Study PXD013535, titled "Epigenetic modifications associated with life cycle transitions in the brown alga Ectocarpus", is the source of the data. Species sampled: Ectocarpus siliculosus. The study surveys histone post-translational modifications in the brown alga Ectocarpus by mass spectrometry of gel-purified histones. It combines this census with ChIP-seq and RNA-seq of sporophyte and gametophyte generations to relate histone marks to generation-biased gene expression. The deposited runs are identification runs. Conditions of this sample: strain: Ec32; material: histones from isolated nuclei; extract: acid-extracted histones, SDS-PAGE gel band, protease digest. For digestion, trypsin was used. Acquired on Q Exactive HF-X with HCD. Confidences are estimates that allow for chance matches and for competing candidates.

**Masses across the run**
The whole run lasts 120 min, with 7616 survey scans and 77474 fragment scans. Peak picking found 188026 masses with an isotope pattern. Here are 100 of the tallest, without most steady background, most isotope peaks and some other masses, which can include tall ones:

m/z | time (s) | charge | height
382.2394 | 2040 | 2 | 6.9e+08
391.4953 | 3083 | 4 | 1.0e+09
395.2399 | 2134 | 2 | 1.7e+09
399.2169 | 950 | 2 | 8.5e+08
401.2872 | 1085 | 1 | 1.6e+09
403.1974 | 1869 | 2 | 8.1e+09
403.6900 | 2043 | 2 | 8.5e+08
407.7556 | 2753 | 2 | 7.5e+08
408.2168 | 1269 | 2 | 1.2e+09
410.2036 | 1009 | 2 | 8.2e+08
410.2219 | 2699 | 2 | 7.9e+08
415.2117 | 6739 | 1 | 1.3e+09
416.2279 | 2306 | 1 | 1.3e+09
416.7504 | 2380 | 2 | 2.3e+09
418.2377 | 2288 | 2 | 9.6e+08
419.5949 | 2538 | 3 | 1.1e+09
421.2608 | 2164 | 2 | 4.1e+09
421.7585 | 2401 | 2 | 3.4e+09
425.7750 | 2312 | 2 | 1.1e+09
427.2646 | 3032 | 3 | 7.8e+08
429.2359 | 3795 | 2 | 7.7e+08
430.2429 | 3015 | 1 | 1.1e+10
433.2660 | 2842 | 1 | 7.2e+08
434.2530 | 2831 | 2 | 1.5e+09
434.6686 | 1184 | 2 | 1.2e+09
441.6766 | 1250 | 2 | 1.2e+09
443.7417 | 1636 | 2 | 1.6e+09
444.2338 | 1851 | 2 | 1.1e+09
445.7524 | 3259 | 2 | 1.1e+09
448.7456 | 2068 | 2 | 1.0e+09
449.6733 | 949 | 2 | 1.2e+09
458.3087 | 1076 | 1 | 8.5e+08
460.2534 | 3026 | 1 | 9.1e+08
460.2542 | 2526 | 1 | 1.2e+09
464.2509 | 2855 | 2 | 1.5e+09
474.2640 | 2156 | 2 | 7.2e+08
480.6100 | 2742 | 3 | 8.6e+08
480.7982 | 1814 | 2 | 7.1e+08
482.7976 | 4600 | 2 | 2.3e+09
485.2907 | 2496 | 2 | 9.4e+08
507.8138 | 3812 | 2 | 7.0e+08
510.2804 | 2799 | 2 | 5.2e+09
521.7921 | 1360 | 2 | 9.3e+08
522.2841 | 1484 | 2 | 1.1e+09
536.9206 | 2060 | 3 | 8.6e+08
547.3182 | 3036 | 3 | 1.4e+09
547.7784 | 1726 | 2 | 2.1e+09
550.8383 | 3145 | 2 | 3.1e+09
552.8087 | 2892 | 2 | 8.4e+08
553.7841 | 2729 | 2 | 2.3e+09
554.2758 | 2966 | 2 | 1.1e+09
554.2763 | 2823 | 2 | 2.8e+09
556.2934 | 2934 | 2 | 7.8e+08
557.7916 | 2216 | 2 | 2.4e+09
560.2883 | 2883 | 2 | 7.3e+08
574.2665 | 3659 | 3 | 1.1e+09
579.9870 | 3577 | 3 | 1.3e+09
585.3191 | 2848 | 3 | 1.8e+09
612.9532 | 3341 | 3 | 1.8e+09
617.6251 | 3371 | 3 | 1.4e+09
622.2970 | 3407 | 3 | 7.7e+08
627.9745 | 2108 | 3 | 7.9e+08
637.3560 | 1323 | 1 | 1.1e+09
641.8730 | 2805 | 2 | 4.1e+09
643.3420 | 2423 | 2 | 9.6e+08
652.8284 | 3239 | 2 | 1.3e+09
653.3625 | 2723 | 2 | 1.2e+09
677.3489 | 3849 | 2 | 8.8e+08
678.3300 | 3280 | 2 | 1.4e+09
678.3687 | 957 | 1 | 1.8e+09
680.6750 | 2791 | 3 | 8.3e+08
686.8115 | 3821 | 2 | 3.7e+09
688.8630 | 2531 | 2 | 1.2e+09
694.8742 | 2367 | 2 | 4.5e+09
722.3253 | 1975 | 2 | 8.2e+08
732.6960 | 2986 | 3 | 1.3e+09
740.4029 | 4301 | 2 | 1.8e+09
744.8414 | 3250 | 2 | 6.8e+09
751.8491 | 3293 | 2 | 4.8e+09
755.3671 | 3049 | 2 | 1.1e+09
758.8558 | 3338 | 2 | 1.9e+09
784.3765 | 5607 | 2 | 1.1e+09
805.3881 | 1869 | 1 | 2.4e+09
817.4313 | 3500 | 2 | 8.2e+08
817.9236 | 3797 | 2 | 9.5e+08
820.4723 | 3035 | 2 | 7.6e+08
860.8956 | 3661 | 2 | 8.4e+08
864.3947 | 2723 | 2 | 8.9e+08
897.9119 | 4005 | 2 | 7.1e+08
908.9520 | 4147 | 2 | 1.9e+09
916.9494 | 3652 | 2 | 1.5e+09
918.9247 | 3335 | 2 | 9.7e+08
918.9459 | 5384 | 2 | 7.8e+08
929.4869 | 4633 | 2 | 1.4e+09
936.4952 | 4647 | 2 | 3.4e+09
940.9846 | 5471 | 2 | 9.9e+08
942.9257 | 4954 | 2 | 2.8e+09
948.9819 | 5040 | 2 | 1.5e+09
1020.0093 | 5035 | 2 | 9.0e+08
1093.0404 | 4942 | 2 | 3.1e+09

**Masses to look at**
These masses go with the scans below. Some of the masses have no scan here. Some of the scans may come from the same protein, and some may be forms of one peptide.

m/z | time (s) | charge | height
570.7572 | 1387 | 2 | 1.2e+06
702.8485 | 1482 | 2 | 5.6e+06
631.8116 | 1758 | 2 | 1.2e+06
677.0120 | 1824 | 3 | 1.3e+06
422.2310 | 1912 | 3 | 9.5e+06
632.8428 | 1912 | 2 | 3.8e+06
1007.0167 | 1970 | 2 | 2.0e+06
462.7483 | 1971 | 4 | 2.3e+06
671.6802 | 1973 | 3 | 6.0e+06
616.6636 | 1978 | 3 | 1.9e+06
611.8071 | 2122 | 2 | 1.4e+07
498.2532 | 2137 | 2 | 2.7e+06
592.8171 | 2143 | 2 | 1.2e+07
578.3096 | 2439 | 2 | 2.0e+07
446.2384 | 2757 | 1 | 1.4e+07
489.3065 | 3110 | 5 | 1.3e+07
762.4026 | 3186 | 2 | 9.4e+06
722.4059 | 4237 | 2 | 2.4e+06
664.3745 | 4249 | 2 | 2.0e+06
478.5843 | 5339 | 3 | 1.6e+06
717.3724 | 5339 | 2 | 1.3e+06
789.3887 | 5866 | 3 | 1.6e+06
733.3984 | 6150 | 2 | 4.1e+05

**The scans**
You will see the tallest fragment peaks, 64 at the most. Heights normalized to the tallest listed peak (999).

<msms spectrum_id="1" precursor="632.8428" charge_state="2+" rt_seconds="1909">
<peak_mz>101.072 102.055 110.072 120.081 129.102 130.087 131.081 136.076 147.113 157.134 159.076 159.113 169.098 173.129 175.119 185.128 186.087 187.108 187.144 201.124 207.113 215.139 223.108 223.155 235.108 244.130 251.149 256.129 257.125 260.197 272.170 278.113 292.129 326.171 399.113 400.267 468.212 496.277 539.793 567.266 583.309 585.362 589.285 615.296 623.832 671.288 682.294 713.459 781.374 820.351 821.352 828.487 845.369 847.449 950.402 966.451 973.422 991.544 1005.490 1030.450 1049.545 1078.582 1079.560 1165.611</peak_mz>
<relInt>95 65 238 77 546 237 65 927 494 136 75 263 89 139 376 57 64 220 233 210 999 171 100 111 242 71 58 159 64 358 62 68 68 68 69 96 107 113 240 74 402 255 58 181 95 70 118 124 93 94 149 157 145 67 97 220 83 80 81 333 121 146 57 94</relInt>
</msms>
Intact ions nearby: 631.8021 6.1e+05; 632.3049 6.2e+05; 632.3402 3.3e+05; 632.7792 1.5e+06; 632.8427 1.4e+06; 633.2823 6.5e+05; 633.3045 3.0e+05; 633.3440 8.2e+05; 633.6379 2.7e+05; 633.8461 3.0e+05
Annotated peaks: 147.113 = y1 | 260.197 = y2 | 585.362 = y5 | 713.459 = y6 | 828.487 = y7 | 991.544 = y8 | 496.277 = y8^2 | 1078.582 = y9 | 539.793 = y9^2 | 1165.611 = y10 | 583.309 = y10^2 | 187.108 = b2 | 1005.490 = b9 | 129.102 = y1-H2O | 130.087 = y1-NH3 | 169.098 = b2-H2O | 256.129 = b3-H2O | 159.113 = a2 | 244.130 = internal DK | 326.171 = internal PVE | 102.055 = E immonium | 136.076 = Y immonium
Top hit: VSSYDKPVELK (0.99)
Protein: Protein binding protein, putative (Esi_0085_0074, D7G7T4)
Probably mixed in: AYGGAYDVM[+15.9949]SSK (2+, m/z 632.78): 235.108 = b2 | 292.129 = b3 | 468.212 = y4 | 845.369 = y7 | 1030.450 = y10

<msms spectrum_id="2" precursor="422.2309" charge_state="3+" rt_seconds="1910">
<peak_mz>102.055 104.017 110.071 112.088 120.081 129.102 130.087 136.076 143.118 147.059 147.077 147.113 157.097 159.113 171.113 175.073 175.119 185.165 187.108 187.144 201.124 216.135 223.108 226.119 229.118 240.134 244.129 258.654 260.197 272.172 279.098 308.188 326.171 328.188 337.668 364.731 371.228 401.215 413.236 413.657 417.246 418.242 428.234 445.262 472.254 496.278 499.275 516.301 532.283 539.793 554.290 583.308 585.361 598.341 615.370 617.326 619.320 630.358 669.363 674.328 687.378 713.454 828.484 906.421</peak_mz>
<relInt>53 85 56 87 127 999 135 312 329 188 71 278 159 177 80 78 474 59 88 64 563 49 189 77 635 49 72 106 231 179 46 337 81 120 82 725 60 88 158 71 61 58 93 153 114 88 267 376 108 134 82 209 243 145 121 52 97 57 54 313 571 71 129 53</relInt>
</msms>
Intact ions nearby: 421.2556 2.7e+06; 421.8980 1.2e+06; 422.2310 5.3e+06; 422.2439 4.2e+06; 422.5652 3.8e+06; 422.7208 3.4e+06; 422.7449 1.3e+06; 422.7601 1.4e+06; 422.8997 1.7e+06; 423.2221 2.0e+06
Same neutral mass as scan 1, at another charge and at about the same time. Recurring here: scan 1's y1, y2, y5, y6, y7, y8^2, y9^2 and y10^2.
Annotated peaks: 147.113 = y1 | 260.197 = y2 | 585.361 = y5 | 713.454 = y6 | 828.484 = y7 | 496.278 = y8^2 | 539.793 = y9^2 | 583.308 = y10^2 | 187.108 = b2 | 129.102 = y1-H2O | 130.087 = y1-NH3 | 371.228 = y3-H2O | 159.113 = a2 | 102.055 = E immonium | 136.076 = Y immonium
Top hit: VSSYDKPVELK (0.99)
Protein: Protein binding protein, putative (Esi_0085_0074, D7G7T4)

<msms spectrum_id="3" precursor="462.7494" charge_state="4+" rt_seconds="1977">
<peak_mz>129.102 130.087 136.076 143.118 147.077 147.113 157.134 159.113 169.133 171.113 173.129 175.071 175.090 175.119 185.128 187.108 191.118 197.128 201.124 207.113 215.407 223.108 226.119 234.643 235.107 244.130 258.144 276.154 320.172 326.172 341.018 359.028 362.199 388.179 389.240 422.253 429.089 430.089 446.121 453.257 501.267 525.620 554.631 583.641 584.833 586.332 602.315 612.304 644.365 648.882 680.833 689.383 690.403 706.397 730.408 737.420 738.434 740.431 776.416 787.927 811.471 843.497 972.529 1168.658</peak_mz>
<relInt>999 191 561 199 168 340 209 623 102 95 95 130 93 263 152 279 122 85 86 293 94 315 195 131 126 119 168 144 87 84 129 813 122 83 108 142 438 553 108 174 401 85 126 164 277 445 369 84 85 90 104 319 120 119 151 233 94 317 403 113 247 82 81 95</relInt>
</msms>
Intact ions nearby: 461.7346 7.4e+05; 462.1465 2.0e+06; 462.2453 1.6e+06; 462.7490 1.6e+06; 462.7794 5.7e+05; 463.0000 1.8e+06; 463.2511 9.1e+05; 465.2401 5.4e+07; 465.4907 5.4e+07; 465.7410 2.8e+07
Relative to scan 1, the neutral mass is about 583.30 Da heavier. Shared peaks include that scan's b2 and y1. Shifted by that mass, divided by the ion's charge: scan 1's y2 to 843.497 (y7 here), y5 to 1168.658 (y10 here), y8^2 to 787.927 (y13^2 here).
Annotated peaks: 147.113 = y1 | 276.154 = y2 | 501.267 = y4 | 602.315 = y5 | 730.408 = y6 | 843.497 = y7 | 422.253 = y7^2 | 972.529 = y8 | 1168.658 = y10 | 584.833 = y10^2 | 648.882 = y11^2 | 706.397 = y12^2 | 787.927 = y13^2 | 525.620 = y13^3 | 554.631 = y14^3 | 583.641 = y15^3 | 187.108 = b2 | 129.102 = y1-H2O | 130.087 = y1-NH3 | 258.144 = y2-H2O | 159.113 = a2 | 326.172 = internal PVE | 136.076 = Y immonium
Top hit: VSSYDKPVELKTPQEK (0.99)
Protein: Protein binding protein, putative (Esi_0085_0074, D7G7T4)

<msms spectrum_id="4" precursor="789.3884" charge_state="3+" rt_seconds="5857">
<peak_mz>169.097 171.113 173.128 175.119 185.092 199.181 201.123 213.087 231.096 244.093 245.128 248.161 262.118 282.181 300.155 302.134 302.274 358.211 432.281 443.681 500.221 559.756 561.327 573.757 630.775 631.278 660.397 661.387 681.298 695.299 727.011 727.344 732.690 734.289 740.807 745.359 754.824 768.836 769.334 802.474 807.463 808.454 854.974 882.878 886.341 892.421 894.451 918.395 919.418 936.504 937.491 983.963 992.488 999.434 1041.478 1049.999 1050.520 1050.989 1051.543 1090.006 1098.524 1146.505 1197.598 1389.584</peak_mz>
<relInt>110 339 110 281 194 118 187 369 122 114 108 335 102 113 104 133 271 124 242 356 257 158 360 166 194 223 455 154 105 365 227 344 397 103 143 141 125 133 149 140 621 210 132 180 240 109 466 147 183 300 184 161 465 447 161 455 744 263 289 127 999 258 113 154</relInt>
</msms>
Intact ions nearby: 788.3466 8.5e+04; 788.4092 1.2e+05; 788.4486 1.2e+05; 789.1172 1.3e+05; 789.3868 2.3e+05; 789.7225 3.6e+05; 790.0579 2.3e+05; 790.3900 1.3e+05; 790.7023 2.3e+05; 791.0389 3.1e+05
Annotated peaks: 248.161 = y2 | 432.281 = y4 | 561.327 = y5 | 660.397 = y6 | 807.463 = y7 | 936.504 = y8 | 992.488 = y17^2 | 1049.999 = y18^2 | 1098.524 = y19^2 | 732.690 = y19^3 | 171.113 = b2 | 983.963 = y17-NH3^2 | 1041.478 = y18-NH3^2 | 1090.006 = y19-NH3^2 | 1050.989 = b19-H2O^2 | 300.155 = internal VEA
Top hit: AVPDSADREDLFNEFVEALTK (0.99)
Protein: Protein binding protein, putative (Esi_0085_0074, D7G7T4)

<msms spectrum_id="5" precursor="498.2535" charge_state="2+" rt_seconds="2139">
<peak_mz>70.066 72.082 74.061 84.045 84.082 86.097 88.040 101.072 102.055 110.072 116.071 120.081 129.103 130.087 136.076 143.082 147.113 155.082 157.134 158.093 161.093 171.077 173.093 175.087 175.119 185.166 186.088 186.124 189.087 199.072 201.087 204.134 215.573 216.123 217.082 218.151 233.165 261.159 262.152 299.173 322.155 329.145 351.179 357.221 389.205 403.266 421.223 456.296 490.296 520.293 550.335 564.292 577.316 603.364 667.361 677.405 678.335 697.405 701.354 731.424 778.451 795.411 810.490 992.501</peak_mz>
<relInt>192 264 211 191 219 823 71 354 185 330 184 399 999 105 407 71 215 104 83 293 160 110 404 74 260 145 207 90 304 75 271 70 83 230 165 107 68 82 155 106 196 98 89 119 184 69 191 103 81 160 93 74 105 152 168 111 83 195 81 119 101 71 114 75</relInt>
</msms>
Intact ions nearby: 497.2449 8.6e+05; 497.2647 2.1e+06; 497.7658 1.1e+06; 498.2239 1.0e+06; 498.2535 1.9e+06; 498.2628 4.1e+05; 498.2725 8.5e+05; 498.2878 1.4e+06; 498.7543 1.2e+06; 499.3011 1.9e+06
Annotated peaks: 175.119 = y1 | 322.155 = y2 | 421.223 = y3 | 520.293 = y4 | 667.361 = y5 | 201.087 = b2 | 329.145 = b3 | 158.093 = y1-NH3 | 456.296 = y4-CH4SO | 603.364 = y5-CH4SO | 731.424 = y6-CH4SO | 173.093 = a2 | 72.082 = V immonium | 84.045 = E-H2O immonium | 101.072 = Q immonium | 102.055 = E immonium | 120.081 = F immonium
Top hit: AEQFVVM[+15.9949]R (0.99)
Protein: Actin-related protein 2/3 complex subunit 4 (ARP5, D7FKQ4)
Probably mixed in: NALFFGKAK (2+, m/z 498.29): 147.113 = y1 | 186.088 = b2 | 218.151 = y2 | 299.173 = b3 | 403.266 = y4 | 550.335 = y5 | 697.405 = y6 | 810.490 = y7

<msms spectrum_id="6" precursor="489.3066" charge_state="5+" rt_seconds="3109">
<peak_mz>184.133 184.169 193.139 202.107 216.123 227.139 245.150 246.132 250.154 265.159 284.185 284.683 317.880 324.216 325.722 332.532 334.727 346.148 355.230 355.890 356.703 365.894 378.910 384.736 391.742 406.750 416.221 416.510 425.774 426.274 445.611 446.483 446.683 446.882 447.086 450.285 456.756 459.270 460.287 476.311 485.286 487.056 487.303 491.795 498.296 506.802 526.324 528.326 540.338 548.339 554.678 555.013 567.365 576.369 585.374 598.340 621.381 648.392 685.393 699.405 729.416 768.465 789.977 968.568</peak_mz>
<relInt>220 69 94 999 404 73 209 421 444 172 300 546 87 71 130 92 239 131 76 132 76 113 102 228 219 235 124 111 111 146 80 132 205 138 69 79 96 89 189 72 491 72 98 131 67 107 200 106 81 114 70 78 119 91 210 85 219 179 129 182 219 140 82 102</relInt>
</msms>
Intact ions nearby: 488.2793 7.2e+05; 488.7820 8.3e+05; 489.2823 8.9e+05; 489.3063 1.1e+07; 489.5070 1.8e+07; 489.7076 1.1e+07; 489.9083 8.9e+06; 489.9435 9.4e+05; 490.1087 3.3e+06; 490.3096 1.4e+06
Annotated peaks: none made
Top hit: no peptide assigned

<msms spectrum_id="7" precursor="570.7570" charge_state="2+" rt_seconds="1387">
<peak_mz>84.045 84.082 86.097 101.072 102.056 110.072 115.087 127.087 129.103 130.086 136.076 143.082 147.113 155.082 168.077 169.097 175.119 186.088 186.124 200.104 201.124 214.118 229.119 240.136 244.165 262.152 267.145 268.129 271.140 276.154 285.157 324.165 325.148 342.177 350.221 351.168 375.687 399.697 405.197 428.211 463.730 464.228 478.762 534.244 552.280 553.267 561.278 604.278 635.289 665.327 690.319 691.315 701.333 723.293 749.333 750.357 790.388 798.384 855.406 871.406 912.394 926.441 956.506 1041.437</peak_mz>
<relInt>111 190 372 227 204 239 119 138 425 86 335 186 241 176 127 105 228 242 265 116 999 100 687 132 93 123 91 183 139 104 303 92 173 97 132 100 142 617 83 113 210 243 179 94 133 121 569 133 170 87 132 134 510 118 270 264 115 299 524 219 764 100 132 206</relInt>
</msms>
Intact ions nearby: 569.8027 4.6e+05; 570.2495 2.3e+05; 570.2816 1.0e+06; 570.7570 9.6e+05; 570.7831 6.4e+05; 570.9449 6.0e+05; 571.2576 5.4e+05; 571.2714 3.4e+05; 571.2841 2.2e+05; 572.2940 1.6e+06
Annotated peaks: 147.113 = y1 | 276.154 = y2 | 405.197 = y3 | 534.244 = y4 | 635.289 = y5 | 749.333 = y6 | 912.394 = y7 | 1041.437 = y8 | 229.119 = b2 | 129.103 = y1-H2O | 130.086 = y1-NH3 | 201.124 = a2 | 84.045 = E-H2O immonium | 84.082 = K-NH3 immonium | 102.056 = E immonium | 136.076 = Y immonium
Top hit: VEYNTEEEK (0.99)
Protein: Protein binding protein, putative (Esi_0085_0074, D7G7T4)
Probably mixed in: QGVGPPGGNSGGR (2+, m/z 570.28): 175.119 = y1 | 186.088 = b2 | 285.157 = b3 | 342.177 = b4 | 604.278 = y7 | 701.333 = y8 | 798.384 = y9 | 855.406 = y10

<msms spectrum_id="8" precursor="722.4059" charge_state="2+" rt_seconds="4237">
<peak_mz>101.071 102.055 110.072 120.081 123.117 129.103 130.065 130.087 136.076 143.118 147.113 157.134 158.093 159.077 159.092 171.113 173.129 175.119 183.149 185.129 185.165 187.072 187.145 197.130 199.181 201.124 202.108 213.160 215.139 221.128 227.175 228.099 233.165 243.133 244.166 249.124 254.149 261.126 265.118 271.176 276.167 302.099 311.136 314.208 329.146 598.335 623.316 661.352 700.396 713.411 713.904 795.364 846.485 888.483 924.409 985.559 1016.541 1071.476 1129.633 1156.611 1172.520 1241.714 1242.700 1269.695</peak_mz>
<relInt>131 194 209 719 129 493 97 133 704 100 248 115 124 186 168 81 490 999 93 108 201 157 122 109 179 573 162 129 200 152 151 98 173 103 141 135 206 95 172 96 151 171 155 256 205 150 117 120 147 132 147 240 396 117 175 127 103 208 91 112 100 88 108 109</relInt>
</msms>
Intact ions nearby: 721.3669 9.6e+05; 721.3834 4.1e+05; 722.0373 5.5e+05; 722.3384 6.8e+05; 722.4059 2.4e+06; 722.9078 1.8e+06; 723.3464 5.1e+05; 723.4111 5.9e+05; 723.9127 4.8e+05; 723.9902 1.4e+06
Annotated peaks: 175.119 = y1 | 846.485 = y7 | 228.099 = b2 | 329.146 = b3 | 598.335 = b5 | 1156.611 = b10 | 1269.695 = b11 | 158.093 = y1-NH3 | 271.176 = y2-NH3 | 985.559 = y8-NH3 | 311.136 = b3-H2O | 136.076 = Y immonium
Top hit: [+42.0106]-ANTLRPYLNAIR (0.70)
Protein: Actin-related protein 2/3 complex subunit 4 (ARP5, D7FKQ4), if the peptide is right
Probably mixed in: GTLTFEGDATFER (2+, m/z 722.34): 159.077 = b2 | 623.316 = y5 | 795.364 = y7 | 924.409 = y8 | 1071.476 = y9 | 1172.520 = y10

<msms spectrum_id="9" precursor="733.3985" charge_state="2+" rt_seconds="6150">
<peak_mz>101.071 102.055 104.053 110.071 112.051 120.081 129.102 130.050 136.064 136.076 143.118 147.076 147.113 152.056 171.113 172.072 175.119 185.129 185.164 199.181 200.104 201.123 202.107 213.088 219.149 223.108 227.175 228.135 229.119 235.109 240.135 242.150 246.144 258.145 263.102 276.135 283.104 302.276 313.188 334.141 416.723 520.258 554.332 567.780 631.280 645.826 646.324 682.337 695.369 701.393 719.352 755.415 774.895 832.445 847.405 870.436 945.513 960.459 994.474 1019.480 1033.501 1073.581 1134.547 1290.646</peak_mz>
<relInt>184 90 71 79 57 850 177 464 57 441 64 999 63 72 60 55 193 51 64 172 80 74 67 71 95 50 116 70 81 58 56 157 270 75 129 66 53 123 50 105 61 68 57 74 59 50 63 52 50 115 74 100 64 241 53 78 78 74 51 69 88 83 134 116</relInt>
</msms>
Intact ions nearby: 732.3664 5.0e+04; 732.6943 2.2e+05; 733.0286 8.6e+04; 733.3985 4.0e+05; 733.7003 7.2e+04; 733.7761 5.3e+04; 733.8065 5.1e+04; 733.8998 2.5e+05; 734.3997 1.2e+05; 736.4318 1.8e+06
Annotated peaks: 147.076 = y1 | 246.144 = y2 | 227.175 = b2 | 554.332 = b5 | 701.393 = b6 | 832.445 = b7 | 945.513 = b8 | 1073.581 = b9 | 130.050 = y1-NH3 | 228.135 = y2-H2O | 229.119 = y2-NH3 | 199.181 = a2 | 185.129 = internal IA | 200.104 = internal AQ | 242.150 = internal LQ | 276.135 = internal QF | 313.188 = internal IAQ | 520.258 = internal QFML | 101.071 = Q immonium | 104.053 = M immonium | 120.081 = F immonium
Top hit: IIAQQFMLQFVQ (0.99)
Protein: Actin-related protein 2/3 complex subunit 4 (ARP5, D7FKQ4)
Probably mixed in: YSQGNVSAVGVTYDGHTALTR (3+, m/z 732.69): 175.119 = y1 | 755.415 = y7 | 870.436 = y8 | 1033.501 = y9 | 1134.547 = y10 | 1290.646 = y12

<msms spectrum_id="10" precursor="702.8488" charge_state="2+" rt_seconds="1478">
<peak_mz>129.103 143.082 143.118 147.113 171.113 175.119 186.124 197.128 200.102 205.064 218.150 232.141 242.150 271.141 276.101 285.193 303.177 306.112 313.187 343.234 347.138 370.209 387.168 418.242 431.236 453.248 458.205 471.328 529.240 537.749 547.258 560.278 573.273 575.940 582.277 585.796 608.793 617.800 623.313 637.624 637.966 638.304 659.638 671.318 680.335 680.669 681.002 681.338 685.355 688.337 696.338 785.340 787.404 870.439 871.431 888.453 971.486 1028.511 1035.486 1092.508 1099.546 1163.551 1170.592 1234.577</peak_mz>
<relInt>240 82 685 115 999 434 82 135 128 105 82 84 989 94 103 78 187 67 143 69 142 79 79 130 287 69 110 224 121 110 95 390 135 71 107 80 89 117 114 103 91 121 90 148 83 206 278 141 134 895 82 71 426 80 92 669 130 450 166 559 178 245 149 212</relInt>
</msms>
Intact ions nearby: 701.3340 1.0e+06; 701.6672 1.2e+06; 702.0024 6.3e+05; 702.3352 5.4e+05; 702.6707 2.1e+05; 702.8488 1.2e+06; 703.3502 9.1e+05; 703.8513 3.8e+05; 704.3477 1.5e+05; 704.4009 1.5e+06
Annotated peaks: 175.119 = y1 | 303.177 = y2 | 431.236 = y3 | 560.278 = y4 | 688.337 = y5 | 787.404 = y6 | 888.453 = y7 | 1035.486 = y8 | 1092.508 = y9 | 1163.551 = y10 | 582.277 = y10^2 | 1234.577 = y11 | 617.800 = y11^2 | 171.113 = b2 | 242.150 = b3 | 313.187 = b4 | 370.209 = b5 | 870.439 = y7-H2O | 871.431 = y7-NH3 | 971.486 = y8-CH4SO | 1028.511 = y9-CH4SO | 537.749 = y9-H2O^2 | 1099.546 = y10-CH4SO | 573.273 = y10-H2O^2 | 1170.592 = y11-CH4SO | 585.796 = y11-CH4SO^2 | 608.793 = y11-H2O^2 | 453.248 = b6-CH4SO | 143.118 = a2 | 285.193 = a4 | 143.082 = internal AA | 200.102 = internal AAG | 205.064 = internal GM[+15.9949] | 276.101 = internal AGM[+15.9949] | 306.112 = internal GM[+15.9949]T | 347.138 = internal AAGM[+15.9949]
Top hit: AVAAGM[+15.9949]TVQEQQR (0.99)
Protein: Protein binding protein, putative (Esi_0085_0074, D7G7T4)

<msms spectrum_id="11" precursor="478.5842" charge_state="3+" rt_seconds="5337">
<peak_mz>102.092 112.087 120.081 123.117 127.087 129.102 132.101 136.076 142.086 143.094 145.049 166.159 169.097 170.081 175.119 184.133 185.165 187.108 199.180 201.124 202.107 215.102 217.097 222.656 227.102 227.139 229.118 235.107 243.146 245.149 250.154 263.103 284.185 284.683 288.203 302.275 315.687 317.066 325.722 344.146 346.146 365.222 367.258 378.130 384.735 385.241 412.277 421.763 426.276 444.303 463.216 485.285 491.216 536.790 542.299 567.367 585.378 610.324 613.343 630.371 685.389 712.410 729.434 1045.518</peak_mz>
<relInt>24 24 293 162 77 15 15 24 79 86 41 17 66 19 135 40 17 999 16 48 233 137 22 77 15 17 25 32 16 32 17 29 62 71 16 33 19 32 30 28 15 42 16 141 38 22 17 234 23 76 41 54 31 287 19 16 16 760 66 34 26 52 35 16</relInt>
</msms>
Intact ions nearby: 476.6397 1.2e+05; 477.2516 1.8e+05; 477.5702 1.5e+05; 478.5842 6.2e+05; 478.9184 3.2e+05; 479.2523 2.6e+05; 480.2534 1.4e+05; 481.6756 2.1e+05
Annotated peaks: 175.119 = y1 | 444.303 = y3 | 222.656 = y3^2 | 630.371 = y5 | 315.687 = y5^2 | 729.434 = y6 | 365.222 = y6^2 | 421.763 = y7^2 | 536.790 = y9^2 | 610.324 = y10^2 | 215.102 = b2 | 542.299 = y4-NH3 | 613.343 = y5-NH3 | 712.410 = y6-NH3 | 187.108 = a2 | 201.124 = internal DI-CO | 229.118 = internal DI | 235.107 = internal FD-CO | 263.103 = internal FD | 344.146 = internal DDI | 378.130 = internal FDD | 491.216 = internal FDDI | 112.087 = R-NH3 immonium | 120.081 = F immonium
Top hit: DVFDDIVADLRR (0.99)
Protein: Protein binding protein, putative (Esi_0085_0074, D7G7T4)

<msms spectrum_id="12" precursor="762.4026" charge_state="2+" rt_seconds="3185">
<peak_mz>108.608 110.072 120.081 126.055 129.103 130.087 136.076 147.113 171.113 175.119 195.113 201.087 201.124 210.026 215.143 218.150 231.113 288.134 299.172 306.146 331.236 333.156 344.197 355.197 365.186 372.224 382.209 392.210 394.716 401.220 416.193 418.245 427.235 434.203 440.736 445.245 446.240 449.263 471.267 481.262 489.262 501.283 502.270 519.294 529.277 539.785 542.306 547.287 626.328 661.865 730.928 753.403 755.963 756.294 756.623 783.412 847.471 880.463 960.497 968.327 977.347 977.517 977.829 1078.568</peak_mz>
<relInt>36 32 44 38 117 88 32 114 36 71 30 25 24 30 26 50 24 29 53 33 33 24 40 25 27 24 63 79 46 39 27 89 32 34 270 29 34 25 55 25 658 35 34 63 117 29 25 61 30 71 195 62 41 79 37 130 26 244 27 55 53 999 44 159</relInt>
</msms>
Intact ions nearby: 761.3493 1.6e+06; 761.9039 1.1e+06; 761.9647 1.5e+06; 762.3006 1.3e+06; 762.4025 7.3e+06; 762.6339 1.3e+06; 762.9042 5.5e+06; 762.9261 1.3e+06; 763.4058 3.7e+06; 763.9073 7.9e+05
Annotated peaks: 175.119 = y1 | 471.267 = y4 | 542.306 = y5 | 783.412 = y8 | 392.210 = y8^2 | 880.463 = y9 | 440.736 = y9^2 | 977.517 = y10 | 489.262 = y10^2 | 1078.568 = y11 | 539.785 = y11^2 | 299.172 = b4 | 446.240 = b5 | 547.287 = b6 | 960.497 = y10-NH3 | 529.277 = b6-H2O | 626.328 = b7-H2O | 418.245 = a5 | 519.294 = a6 | 753.403 = precursor-H2O^2 | 171.113 = internal GL | 195.113 = internal PP | 288.134 = internal GFT-H2O | 306.146 = internal GFT | 120.081 = F immonium
Top hit: AGLGFTPPP[+15.9949]GAAPAQR (0.70)
Protein: Protein binding protein, putative (Esi_0085_0074, D7G7T4), if the peptide is right

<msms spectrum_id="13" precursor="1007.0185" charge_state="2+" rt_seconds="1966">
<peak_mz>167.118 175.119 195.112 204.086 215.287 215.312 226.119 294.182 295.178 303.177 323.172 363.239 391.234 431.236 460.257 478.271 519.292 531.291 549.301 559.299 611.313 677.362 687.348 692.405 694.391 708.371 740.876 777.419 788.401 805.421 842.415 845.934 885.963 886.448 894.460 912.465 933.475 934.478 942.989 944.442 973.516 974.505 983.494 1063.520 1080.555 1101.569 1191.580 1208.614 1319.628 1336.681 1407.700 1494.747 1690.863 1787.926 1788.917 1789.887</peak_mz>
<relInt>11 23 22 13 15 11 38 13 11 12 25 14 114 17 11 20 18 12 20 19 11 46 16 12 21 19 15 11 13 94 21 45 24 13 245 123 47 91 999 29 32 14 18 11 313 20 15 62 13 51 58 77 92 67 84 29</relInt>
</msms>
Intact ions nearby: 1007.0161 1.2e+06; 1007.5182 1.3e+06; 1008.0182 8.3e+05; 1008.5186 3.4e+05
Annotated peaks: 175.119 = y1 | 303.177 = y2 | 431.236 = y3 | 559.299 = y4 | 687.348 = y5 | 912.465 = y7 | 983.494 = y8 | 1080.555 = y9 | 1208.614 = y10 | 1336.681 = y11 | 1407.700 = y12 | 1494.747 = y13 | 1690.863 = y15 | 845.934 = y15^2 | 1787.926 = y16 | 894.460 = y16^2 | 942.989 = y17^2 | 226.119 = b3 | 323.172 = b4 | 519.292 = b6 | 677.362 = b8 | 805.421 = b9 | 933.475 = b10 | 1101.569 = b12 | 1063.520 = y9-NH3 | 1191.580 = y10-NH3 | 934.478 = y17-NH3^2 | 788.401 = b9-NH3 | 295.178 = a4 | 167.118 = internal PP-CO | 195.112 = internal PP | 294.182 = internal PPV | 391.234 = internal PPPV | 549.301 = internal PPPVSA | 611.313 = internal PVSAQQ | 1788.917 = y16 iso1
Top hit: GAPPPVSAQQPAPQQQQQR (0.99)
Protein: Protein binding protein, putative (Esi_0085_0074, D7G7T4)

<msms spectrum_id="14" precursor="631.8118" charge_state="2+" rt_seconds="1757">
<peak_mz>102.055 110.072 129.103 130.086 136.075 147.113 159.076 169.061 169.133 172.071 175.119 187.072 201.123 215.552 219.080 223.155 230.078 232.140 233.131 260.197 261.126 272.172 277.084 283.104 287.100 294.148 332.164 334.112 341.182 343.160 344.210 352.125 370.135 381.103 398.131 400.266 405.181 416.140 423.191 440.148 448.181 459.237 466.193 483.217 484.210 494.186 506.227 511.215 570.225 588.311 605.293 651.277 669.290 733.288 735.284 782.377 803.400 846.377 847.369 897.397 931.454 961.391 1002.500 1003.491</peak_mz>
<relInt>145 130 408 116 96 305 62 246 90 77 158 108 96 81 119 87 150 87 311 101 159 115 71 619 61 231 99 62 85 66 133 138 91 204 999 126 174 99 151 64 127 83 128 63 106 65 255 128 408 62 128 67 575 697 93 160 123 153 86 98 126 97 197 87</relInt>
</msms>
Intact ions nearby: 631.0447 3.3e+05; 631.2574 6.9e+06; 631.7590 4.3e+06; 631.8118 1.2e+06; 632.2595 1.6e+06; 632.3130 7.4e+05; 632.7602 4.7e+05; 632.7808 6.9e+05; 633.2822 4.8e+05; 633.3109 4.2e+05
Annotated peaks: 175.119 = y1 | 232.140 = y2 | 588.311 = y5 | 803.400 = y7 | 931.454 = y8 | 1002.500 = y9 | 261.126 = b2 | 332.164 = b3 | 233.131 = a2
Top hit: M[+15.9949]LAQNTQIDGR (0.90)
Protein: Protein binding protein, putative (Esi_0085_0074, D7G7T4)

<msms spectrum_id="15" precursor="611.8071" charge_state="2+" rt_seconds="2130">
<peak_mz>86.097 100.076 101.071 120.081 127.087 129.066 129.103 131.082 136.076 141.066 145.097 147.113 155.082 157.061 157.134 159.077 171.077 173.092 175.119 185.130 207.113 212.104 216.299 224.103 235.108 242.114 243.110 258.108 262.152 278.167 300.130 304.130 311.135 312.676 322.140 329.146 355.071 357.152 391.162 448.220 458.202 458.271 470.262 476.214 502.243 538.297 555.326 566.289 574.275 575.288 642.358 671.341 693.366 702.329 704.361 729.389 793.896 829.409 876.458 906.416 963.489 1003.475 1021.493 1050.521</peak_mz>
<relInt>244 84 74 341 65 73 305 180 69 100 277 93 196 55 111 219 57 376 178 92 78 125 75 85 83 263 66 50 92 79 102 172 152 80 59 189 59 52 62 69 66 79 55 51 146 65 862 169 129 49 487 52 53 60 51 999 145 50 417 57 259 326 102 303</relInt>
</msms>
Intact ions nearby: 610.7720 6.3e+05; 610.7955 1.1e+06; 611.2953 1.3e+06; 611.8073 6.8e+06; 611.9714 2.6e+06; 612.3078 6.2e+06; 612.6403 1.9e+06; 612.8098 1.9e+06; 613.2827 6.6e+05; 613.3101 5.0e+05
Annotated peaks: 175.119 = y1 | 262.152 = y2 | 458.271 = y4 | 555.326 = y5 | 642.358 = y6 | 729.389 = y7 | 876.458 = y8 | 963.489 = y9 | 1050.521 = y10 | 173.092 = b2 | 538.297 = y5-NH3 | 312.676 = y6-H2O^2 | 155.082 = b2-H2O | 242.114 = b3-H2O | 329.146 = b4-H2O | 476.214 = b5-H2O | 145.097 = a2 | 207.113 = internal SF-CO | 235.108 = internal SF | 304.130 = internal SSF-H2O | 322.140 = internal SSF | 120.081 = F immonium
Top hit: ATSSFSSPPVSR (0.99)
Protein: Protein binding protein, putative (Esi_0085_0074, D7G7T4)

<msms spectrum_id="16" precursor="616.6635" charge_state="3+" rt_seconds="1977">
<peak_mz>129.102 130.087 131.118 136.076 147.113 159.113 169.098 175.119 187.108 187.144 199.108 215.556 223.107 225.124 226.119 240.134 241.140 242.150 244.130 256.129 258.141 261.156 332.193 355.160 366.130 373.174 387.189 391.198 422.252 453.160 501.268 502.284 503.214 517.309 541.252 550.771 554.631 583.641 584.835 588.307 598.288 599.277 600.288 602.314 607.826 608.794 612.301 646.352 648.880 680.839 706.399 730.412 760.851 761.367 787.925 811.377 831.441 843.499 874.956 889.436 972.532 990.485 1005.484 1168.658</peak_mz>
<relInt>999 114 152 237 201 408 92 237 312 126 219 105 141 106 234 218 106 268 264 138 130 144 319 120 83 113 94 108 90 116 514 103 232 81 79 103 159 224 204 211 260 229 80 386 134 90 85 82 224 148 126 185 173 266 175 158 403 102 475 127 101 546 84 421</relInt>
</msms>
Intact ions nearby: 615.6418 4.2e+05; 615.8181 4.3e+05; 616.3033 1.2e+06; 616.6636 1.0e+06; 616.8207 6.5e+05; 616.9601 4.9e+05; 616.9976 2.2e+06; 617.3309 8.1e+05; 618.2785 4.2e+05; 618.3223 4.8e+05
The same neutral mass as scan 3, at another charge and at about the same time. Shared peaks include that scan's y8, y10, y10^2, y11^2, y12^2, y13^2, y14^3 and y15^3.
Annotated peaks: 147.113 = y1 | 501.268 = y4 | 602.314 = y5 | 730.412 = y6 | 843.499 = y7 | 422.252 = y7^2 | 972.532 = y8 | 1168.658 = y10 | 584.835 = y10^2 | 648.880 = y11^2 | 706.399 = y12^2 | 787.925 = y13^2 | 831.441 = y14^2 | 554.631 = y14^3 | 874.956 = y15^2 | 583.641 = y15^3 | 187.108 = b2 | 1005.484 = b9 | 129.102 = y1-H2O | 130.087 = y1-NH3 | 387.189 = y3-NH3 | 169.098 = b2-H2O | 256.129 = b3-H2O | 159.113 = a2 | 199.108 = internal TP | 226.119 = internal PQ | 244.130 = internal DK | 355.160 = internal PQE | 366.130 = internal SYD | 453.160 = internal SSYD | 136.076 = Y immonium
Top hit: VSSYDKPVELKTPQEK (0.99)
Protein: Protein binding protein, putative (Esi_0085_0074, D7G7T4)
Probably mixed in: LQTQDEASLAR (2+, m/z 616.32): 175.119 = y1 | 242.150 = b2 | 517.309 = y5 | 646.352 = y6 | 889.436 = y8 | 990.485 = y9

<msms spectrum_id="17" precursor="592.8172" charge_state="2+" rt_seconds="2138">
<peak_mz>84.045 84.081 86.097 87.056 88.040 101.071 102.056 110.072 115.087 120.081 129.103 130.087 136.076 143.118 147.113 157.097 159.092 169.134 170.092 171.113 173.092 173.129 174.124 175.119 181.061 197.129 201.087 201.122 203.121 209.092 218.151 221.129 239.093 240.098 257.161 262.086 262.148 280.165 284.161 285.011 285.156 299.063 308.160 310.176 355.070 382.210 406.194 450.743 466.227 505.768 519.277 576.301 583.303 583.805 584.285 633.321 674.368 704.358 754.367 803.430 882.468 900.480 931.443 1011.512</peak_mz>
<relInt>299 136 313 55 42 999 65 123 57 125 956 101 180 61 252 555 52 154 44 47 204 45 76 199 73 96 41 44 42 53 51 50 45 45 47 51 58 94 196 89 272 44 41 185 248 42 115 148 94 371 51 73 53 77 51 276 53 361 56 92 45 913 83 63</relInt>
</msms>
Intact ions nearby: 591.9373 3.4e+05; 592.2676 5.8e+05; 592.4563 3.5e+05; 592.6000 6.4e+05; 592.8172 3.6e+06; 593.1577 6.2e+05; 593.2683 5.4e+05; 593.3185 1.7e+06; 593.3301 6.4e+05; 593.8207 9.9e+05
Annotated peaks: 147.113 = y1 | 406.194 = y4 | 519.277 = y5 | 576.301 = y6 | 633.321 = y7 | 704.358 = y8 | 803.430 = y9 | 900.480 = y10 | 450.743 = y10^2 | 157.097 = b2 | 285.156 = b3 | 382.210 = b4 | 130.087 = y1-NH3 | 308.160 = y7-H2O^2 | 882.468 = y10-H2O | 1011.512 = y11-NH3 | 505.768 = y11-H2O^2 | 129.103 = a2 | 257.161 = a3 | 143.118 = internal VA-CO | 169.134 = internal PV-CO | 171.113 = internal VA | 197.129 = internal PV | 84.045 = Q-NH3 immonium | 84.081 = K-NH3 immonium | 86.097 = L/I immonium | 88.040 = D immonium | 101.071 = Q immonium
Top hit: GVQPVAGGLGSDK (0.99)
Protein: Protein binding protein, putative (Esi_0085_0074, D7G7T4)

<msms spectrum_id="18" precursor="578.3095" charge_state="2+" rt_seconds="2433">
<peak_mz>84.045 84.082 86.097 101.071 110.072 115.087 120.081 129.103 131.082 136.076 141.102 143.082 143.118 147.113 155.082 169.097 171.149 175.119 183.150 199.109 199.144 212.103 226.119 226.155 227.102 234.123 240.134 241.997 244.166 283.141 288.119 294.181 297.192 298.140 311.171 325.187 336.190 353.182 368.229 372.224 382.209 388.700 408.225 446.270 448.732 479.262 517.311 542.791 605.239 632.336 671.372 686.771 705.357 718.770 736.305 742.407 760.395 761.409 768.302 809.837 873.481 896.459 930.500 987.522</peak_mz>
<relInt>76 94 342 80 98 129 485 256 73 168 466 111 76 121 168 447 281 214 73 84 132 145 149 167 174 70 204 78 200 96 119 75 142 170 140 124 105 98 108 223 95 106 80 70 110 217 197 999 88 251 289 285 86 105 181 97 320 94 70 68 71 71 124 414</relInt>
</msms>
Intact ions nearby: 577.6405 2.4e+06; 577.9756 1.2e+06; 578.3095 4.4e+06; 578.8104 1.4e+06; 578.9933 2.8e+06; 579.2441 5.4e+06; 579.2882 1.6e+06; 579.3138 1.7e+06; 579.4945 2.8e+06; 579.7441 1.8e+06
Annotated peaks: 175.119 = y1 | 446.270 = y4 | 517.311 = y5 | 632.336 = y6 | 760.395 = y7 | 873.481 = y8 | 930.500 = y9 | 987.522 = y10 | 542.791 = y11^2 | 169.097 = b2 | 226.119 = b3 | 283.141 = b4 | 141.102 = a2 | 212.103 = internal PGG | 325.187 = internal PGGL | 84.045 = Q-NH3 immonium | 86.097 = L/I immonium | 101.071 = Q immonium
Top hit: APGGLQDAALSR (0.99)
Protein: Protein binding protein, putative (Esi_0085_0074, D7G7T4)

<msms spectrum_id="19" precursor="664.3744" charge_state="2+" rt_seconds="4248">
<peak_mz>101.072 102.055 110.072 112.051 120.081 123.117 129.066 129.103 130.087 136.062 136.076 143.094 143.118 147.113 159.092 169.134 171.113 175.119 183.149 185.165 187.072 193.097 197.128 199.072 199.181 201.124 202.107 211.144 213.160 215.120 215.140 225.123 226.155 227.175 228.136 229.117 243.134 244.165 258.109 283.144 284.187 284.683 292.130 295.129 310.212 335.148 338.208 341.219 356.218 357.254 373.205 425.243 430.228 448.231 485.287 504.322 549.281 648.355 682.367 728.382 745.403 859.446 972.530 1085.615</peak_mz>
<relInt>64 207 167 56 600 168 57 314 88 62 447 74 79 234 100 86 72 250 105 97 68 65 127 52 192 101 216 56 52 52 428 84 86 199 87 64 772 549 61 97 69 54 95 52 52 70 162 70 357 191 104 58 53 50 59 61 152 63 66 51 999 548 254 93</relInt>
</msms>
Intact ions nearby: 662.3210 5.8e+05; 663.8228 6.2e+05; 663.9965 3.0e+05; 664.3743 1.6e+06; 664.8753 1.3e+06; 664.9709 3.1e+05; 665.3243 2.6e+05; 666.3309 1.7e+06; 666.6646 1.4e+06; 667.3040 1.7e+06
Annotated peaks: 175.119 = y1 | 335.148 = y2 | 448.231 = y3 | 549.281 = y4 | 648.355 = y5 | 745.403 = y6 | 373.205 = y6^2 | 859.446 = y7 | 430.228 = y7^2 | 972.530 = y8 | 1085.615 = y9 | 243.134 = b2 | 356.218 = b3 | 728.382 = y6-NH3 | 225.123 = b2-H2O | 338.208 = b3-H2O | 102.055 = a1 | 215.140 = a2 | 169.134 = internal PV-CO | 197.128 = internal PV | 199.181 = internal LL-CO | 201.124 = internal VT | 227.175 = internal LL | 228.136 = internal LN | 341.219 = internal LLN
Top hit: ELLLNPVTIC[+57.0215]R (0.99)
Protein: Actin-related protein 2/3 complex subunit 4 (ARP5, D7FKQ4)

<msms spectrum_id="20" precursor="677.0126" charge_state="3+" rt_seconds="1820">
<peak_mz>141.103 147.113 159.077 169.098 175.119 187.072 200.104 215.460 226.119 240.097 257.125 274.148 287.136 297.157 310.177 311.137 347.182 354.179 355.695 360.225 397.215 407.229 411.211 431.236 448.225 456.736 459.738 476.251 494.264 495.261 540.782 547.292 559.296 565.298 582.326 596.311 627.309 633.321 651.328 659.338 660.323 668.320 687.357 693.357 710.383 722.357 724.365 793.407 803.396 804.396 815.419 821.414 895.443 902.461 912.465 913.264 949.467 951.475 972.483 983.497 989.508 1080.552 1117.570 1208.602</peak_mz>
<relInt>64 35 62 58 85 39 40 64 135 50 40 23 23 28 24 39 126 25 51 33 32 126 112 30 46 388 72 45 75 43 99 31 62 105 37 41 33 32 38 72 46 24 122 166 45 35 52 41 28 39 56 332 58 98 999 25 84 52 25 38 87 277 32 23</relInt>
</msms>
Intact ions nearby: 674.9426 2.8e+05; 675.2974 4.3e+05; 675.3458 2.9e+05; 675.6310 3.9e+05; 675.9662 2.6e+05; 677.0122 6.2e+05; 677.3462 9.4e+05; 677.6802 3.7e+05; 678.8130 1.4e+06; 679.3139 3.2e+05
Annotated peaks: 175.119 = y1 | 431.236 = y3 | 559.296 = y4 | 687.357 = y5 | 815.419 = y6 | 912.465 = y7 | 456.736 = y7^2 | 983.497 = y8 | 1080.552 = y9 | 540.782 = y9^2 | 1208.602 = y10 | 902.461 = y16^2 | 226.119 = b3 | 693.357 = b8 | 821.414 = b9 | 949.467 = b10 | 1117.570 = b12 | 895.443 = y7-NH3 | 448.225 = y7-NH3^2 | 660.323 = y11-NH3^2 | 803.396 = b9-H2O | 804.396 = b9-NH3 | 141.103 = internal AP-CO | 159.077 = internal SA | 169.098 = internal AP | 200.104 = internal AQ | 257.125 = internal QQ | 287.136 = internal SAQ | 297.157 = internal QPA | 310.177 = internal PP[+15.9949]V | 354.179 = internal QQP | 407.229 = internal PPP[+15.9949]V | 494.264 = internal PPP[+15.9949]VS | 565.298 = internal PPP[+15.9949]VSA | 627.309 = internal P[+15.9949]VSAQQ
Top hit: GAPPP[+15.9949]VSAQQPAPQQQQQR (0.35) / GAPP[+15.9949]PVSAQQPAPQQQQQR (0.35)
Protein: Protein binding protein, putative (Esi_0085_0074, D7G7T4), if the peptide is right

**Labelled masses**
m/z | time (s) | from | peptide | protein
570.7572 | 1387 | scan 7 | VEYNTEEEK | Protein binding protein, putative (D7G7T4)
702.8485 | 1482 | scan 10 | AVAAGM[+15.9949]TVQEQQR | Protein binding protein, putative (D7G7T4)
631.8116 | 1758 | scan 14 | M[+15.9949]LAQNTQIDGR | Protein binding protein, putative (D7G7T4)
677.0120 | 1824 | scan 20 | GAPPP[+15.9949]VSAQQPAPQQQQQR (only a guess) | Protein binding protein, putative (D7G7T4), if the peptide is right
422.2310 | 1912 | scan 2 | VSSYDKPVELK | Protein binding protein, putative (D7G7T4)
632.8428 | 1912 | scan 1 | VSSYDKPVELK | Protein binding protein, putative (D7G7T4)
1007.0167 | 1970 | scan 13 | GAPPPVSAQQPAPQQQQQR | Protein binding protein, putative (D7G7T4)
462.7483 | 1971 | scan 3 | VSSYDKPVELKTPQEK | Protein binding protein, putative (D7G7T4)
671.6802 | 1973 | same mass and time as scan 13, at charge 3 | GAPPPVSAQQPAPQQQQQR | Protein binding protein, putative (D7G7T4)
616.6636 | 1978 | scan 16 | VSSYDKPVELKTPQEK | Protein binding protein, putative (D7G7T4)
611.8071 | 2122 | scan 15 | ATSSFSSPPVSR | Protein binding protein, putative (D7G7T4)
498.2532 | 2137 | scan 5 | AEQFVVM[+15.9949]R | ARP5
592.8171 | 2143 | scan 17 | GVQPVAGGLGSDK | Protein binding protein, putative (D7G7T4)
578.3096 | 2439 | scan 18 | APGGLQDAALSR | Protein binding protein, putative (D7G7T4)
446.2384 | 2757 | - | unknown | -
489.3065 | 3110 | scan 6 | unknown | -
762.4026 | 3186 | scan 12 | AGLGFTPPP[+15.9949]GAAPAQR (uncertain) | Protein binding protein, putative (D7G7T4), if the peptide is right
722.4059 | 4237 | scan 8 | [+42.0106]-ANTLRPYLNAIR (uncertain) | ARP5, if the peptide is right
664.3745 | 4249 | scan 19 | ELLLNPVTIC[+57.0215]R | ARP5
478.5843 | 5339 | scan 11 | DVFDDIVADLRR | Protein binding protein, putative (D7G7T4)
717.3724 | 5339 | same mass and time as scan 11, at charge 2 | DVFDDIVADLRR | Protein binding protein, putative (D7G7T4)
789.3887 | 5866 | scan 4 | AVPDSADREDLFNEFVEALTK | Protein binding protein, putative (D7G7T4)
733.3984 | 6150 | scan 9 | IIAQQFMLQFVQ | ARP5

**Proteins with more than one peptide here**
- Scans 1, 2, 3, 4, 7, 10, 11, 13, 14, 15, 16, 17 and 18: 11 peptides of Protein binding protein, putative (Esi_0085_0074, D7G7T4). These scans cover residues 29-66, 172-202, 296-311, 366-374, 447-457, 475-495 and 635-646 of its 1150 residues. Scans 12 and 20 may belong here too.
- Scans 5, 9 and 19: 3 peptides of Actin-related protein 2/3 complex subunit 4 (ARP5, D7FKQ4). These scans cover residues 45-55, 98-105 and 159-170 of its 170 residues. Scan 8 may belong here too.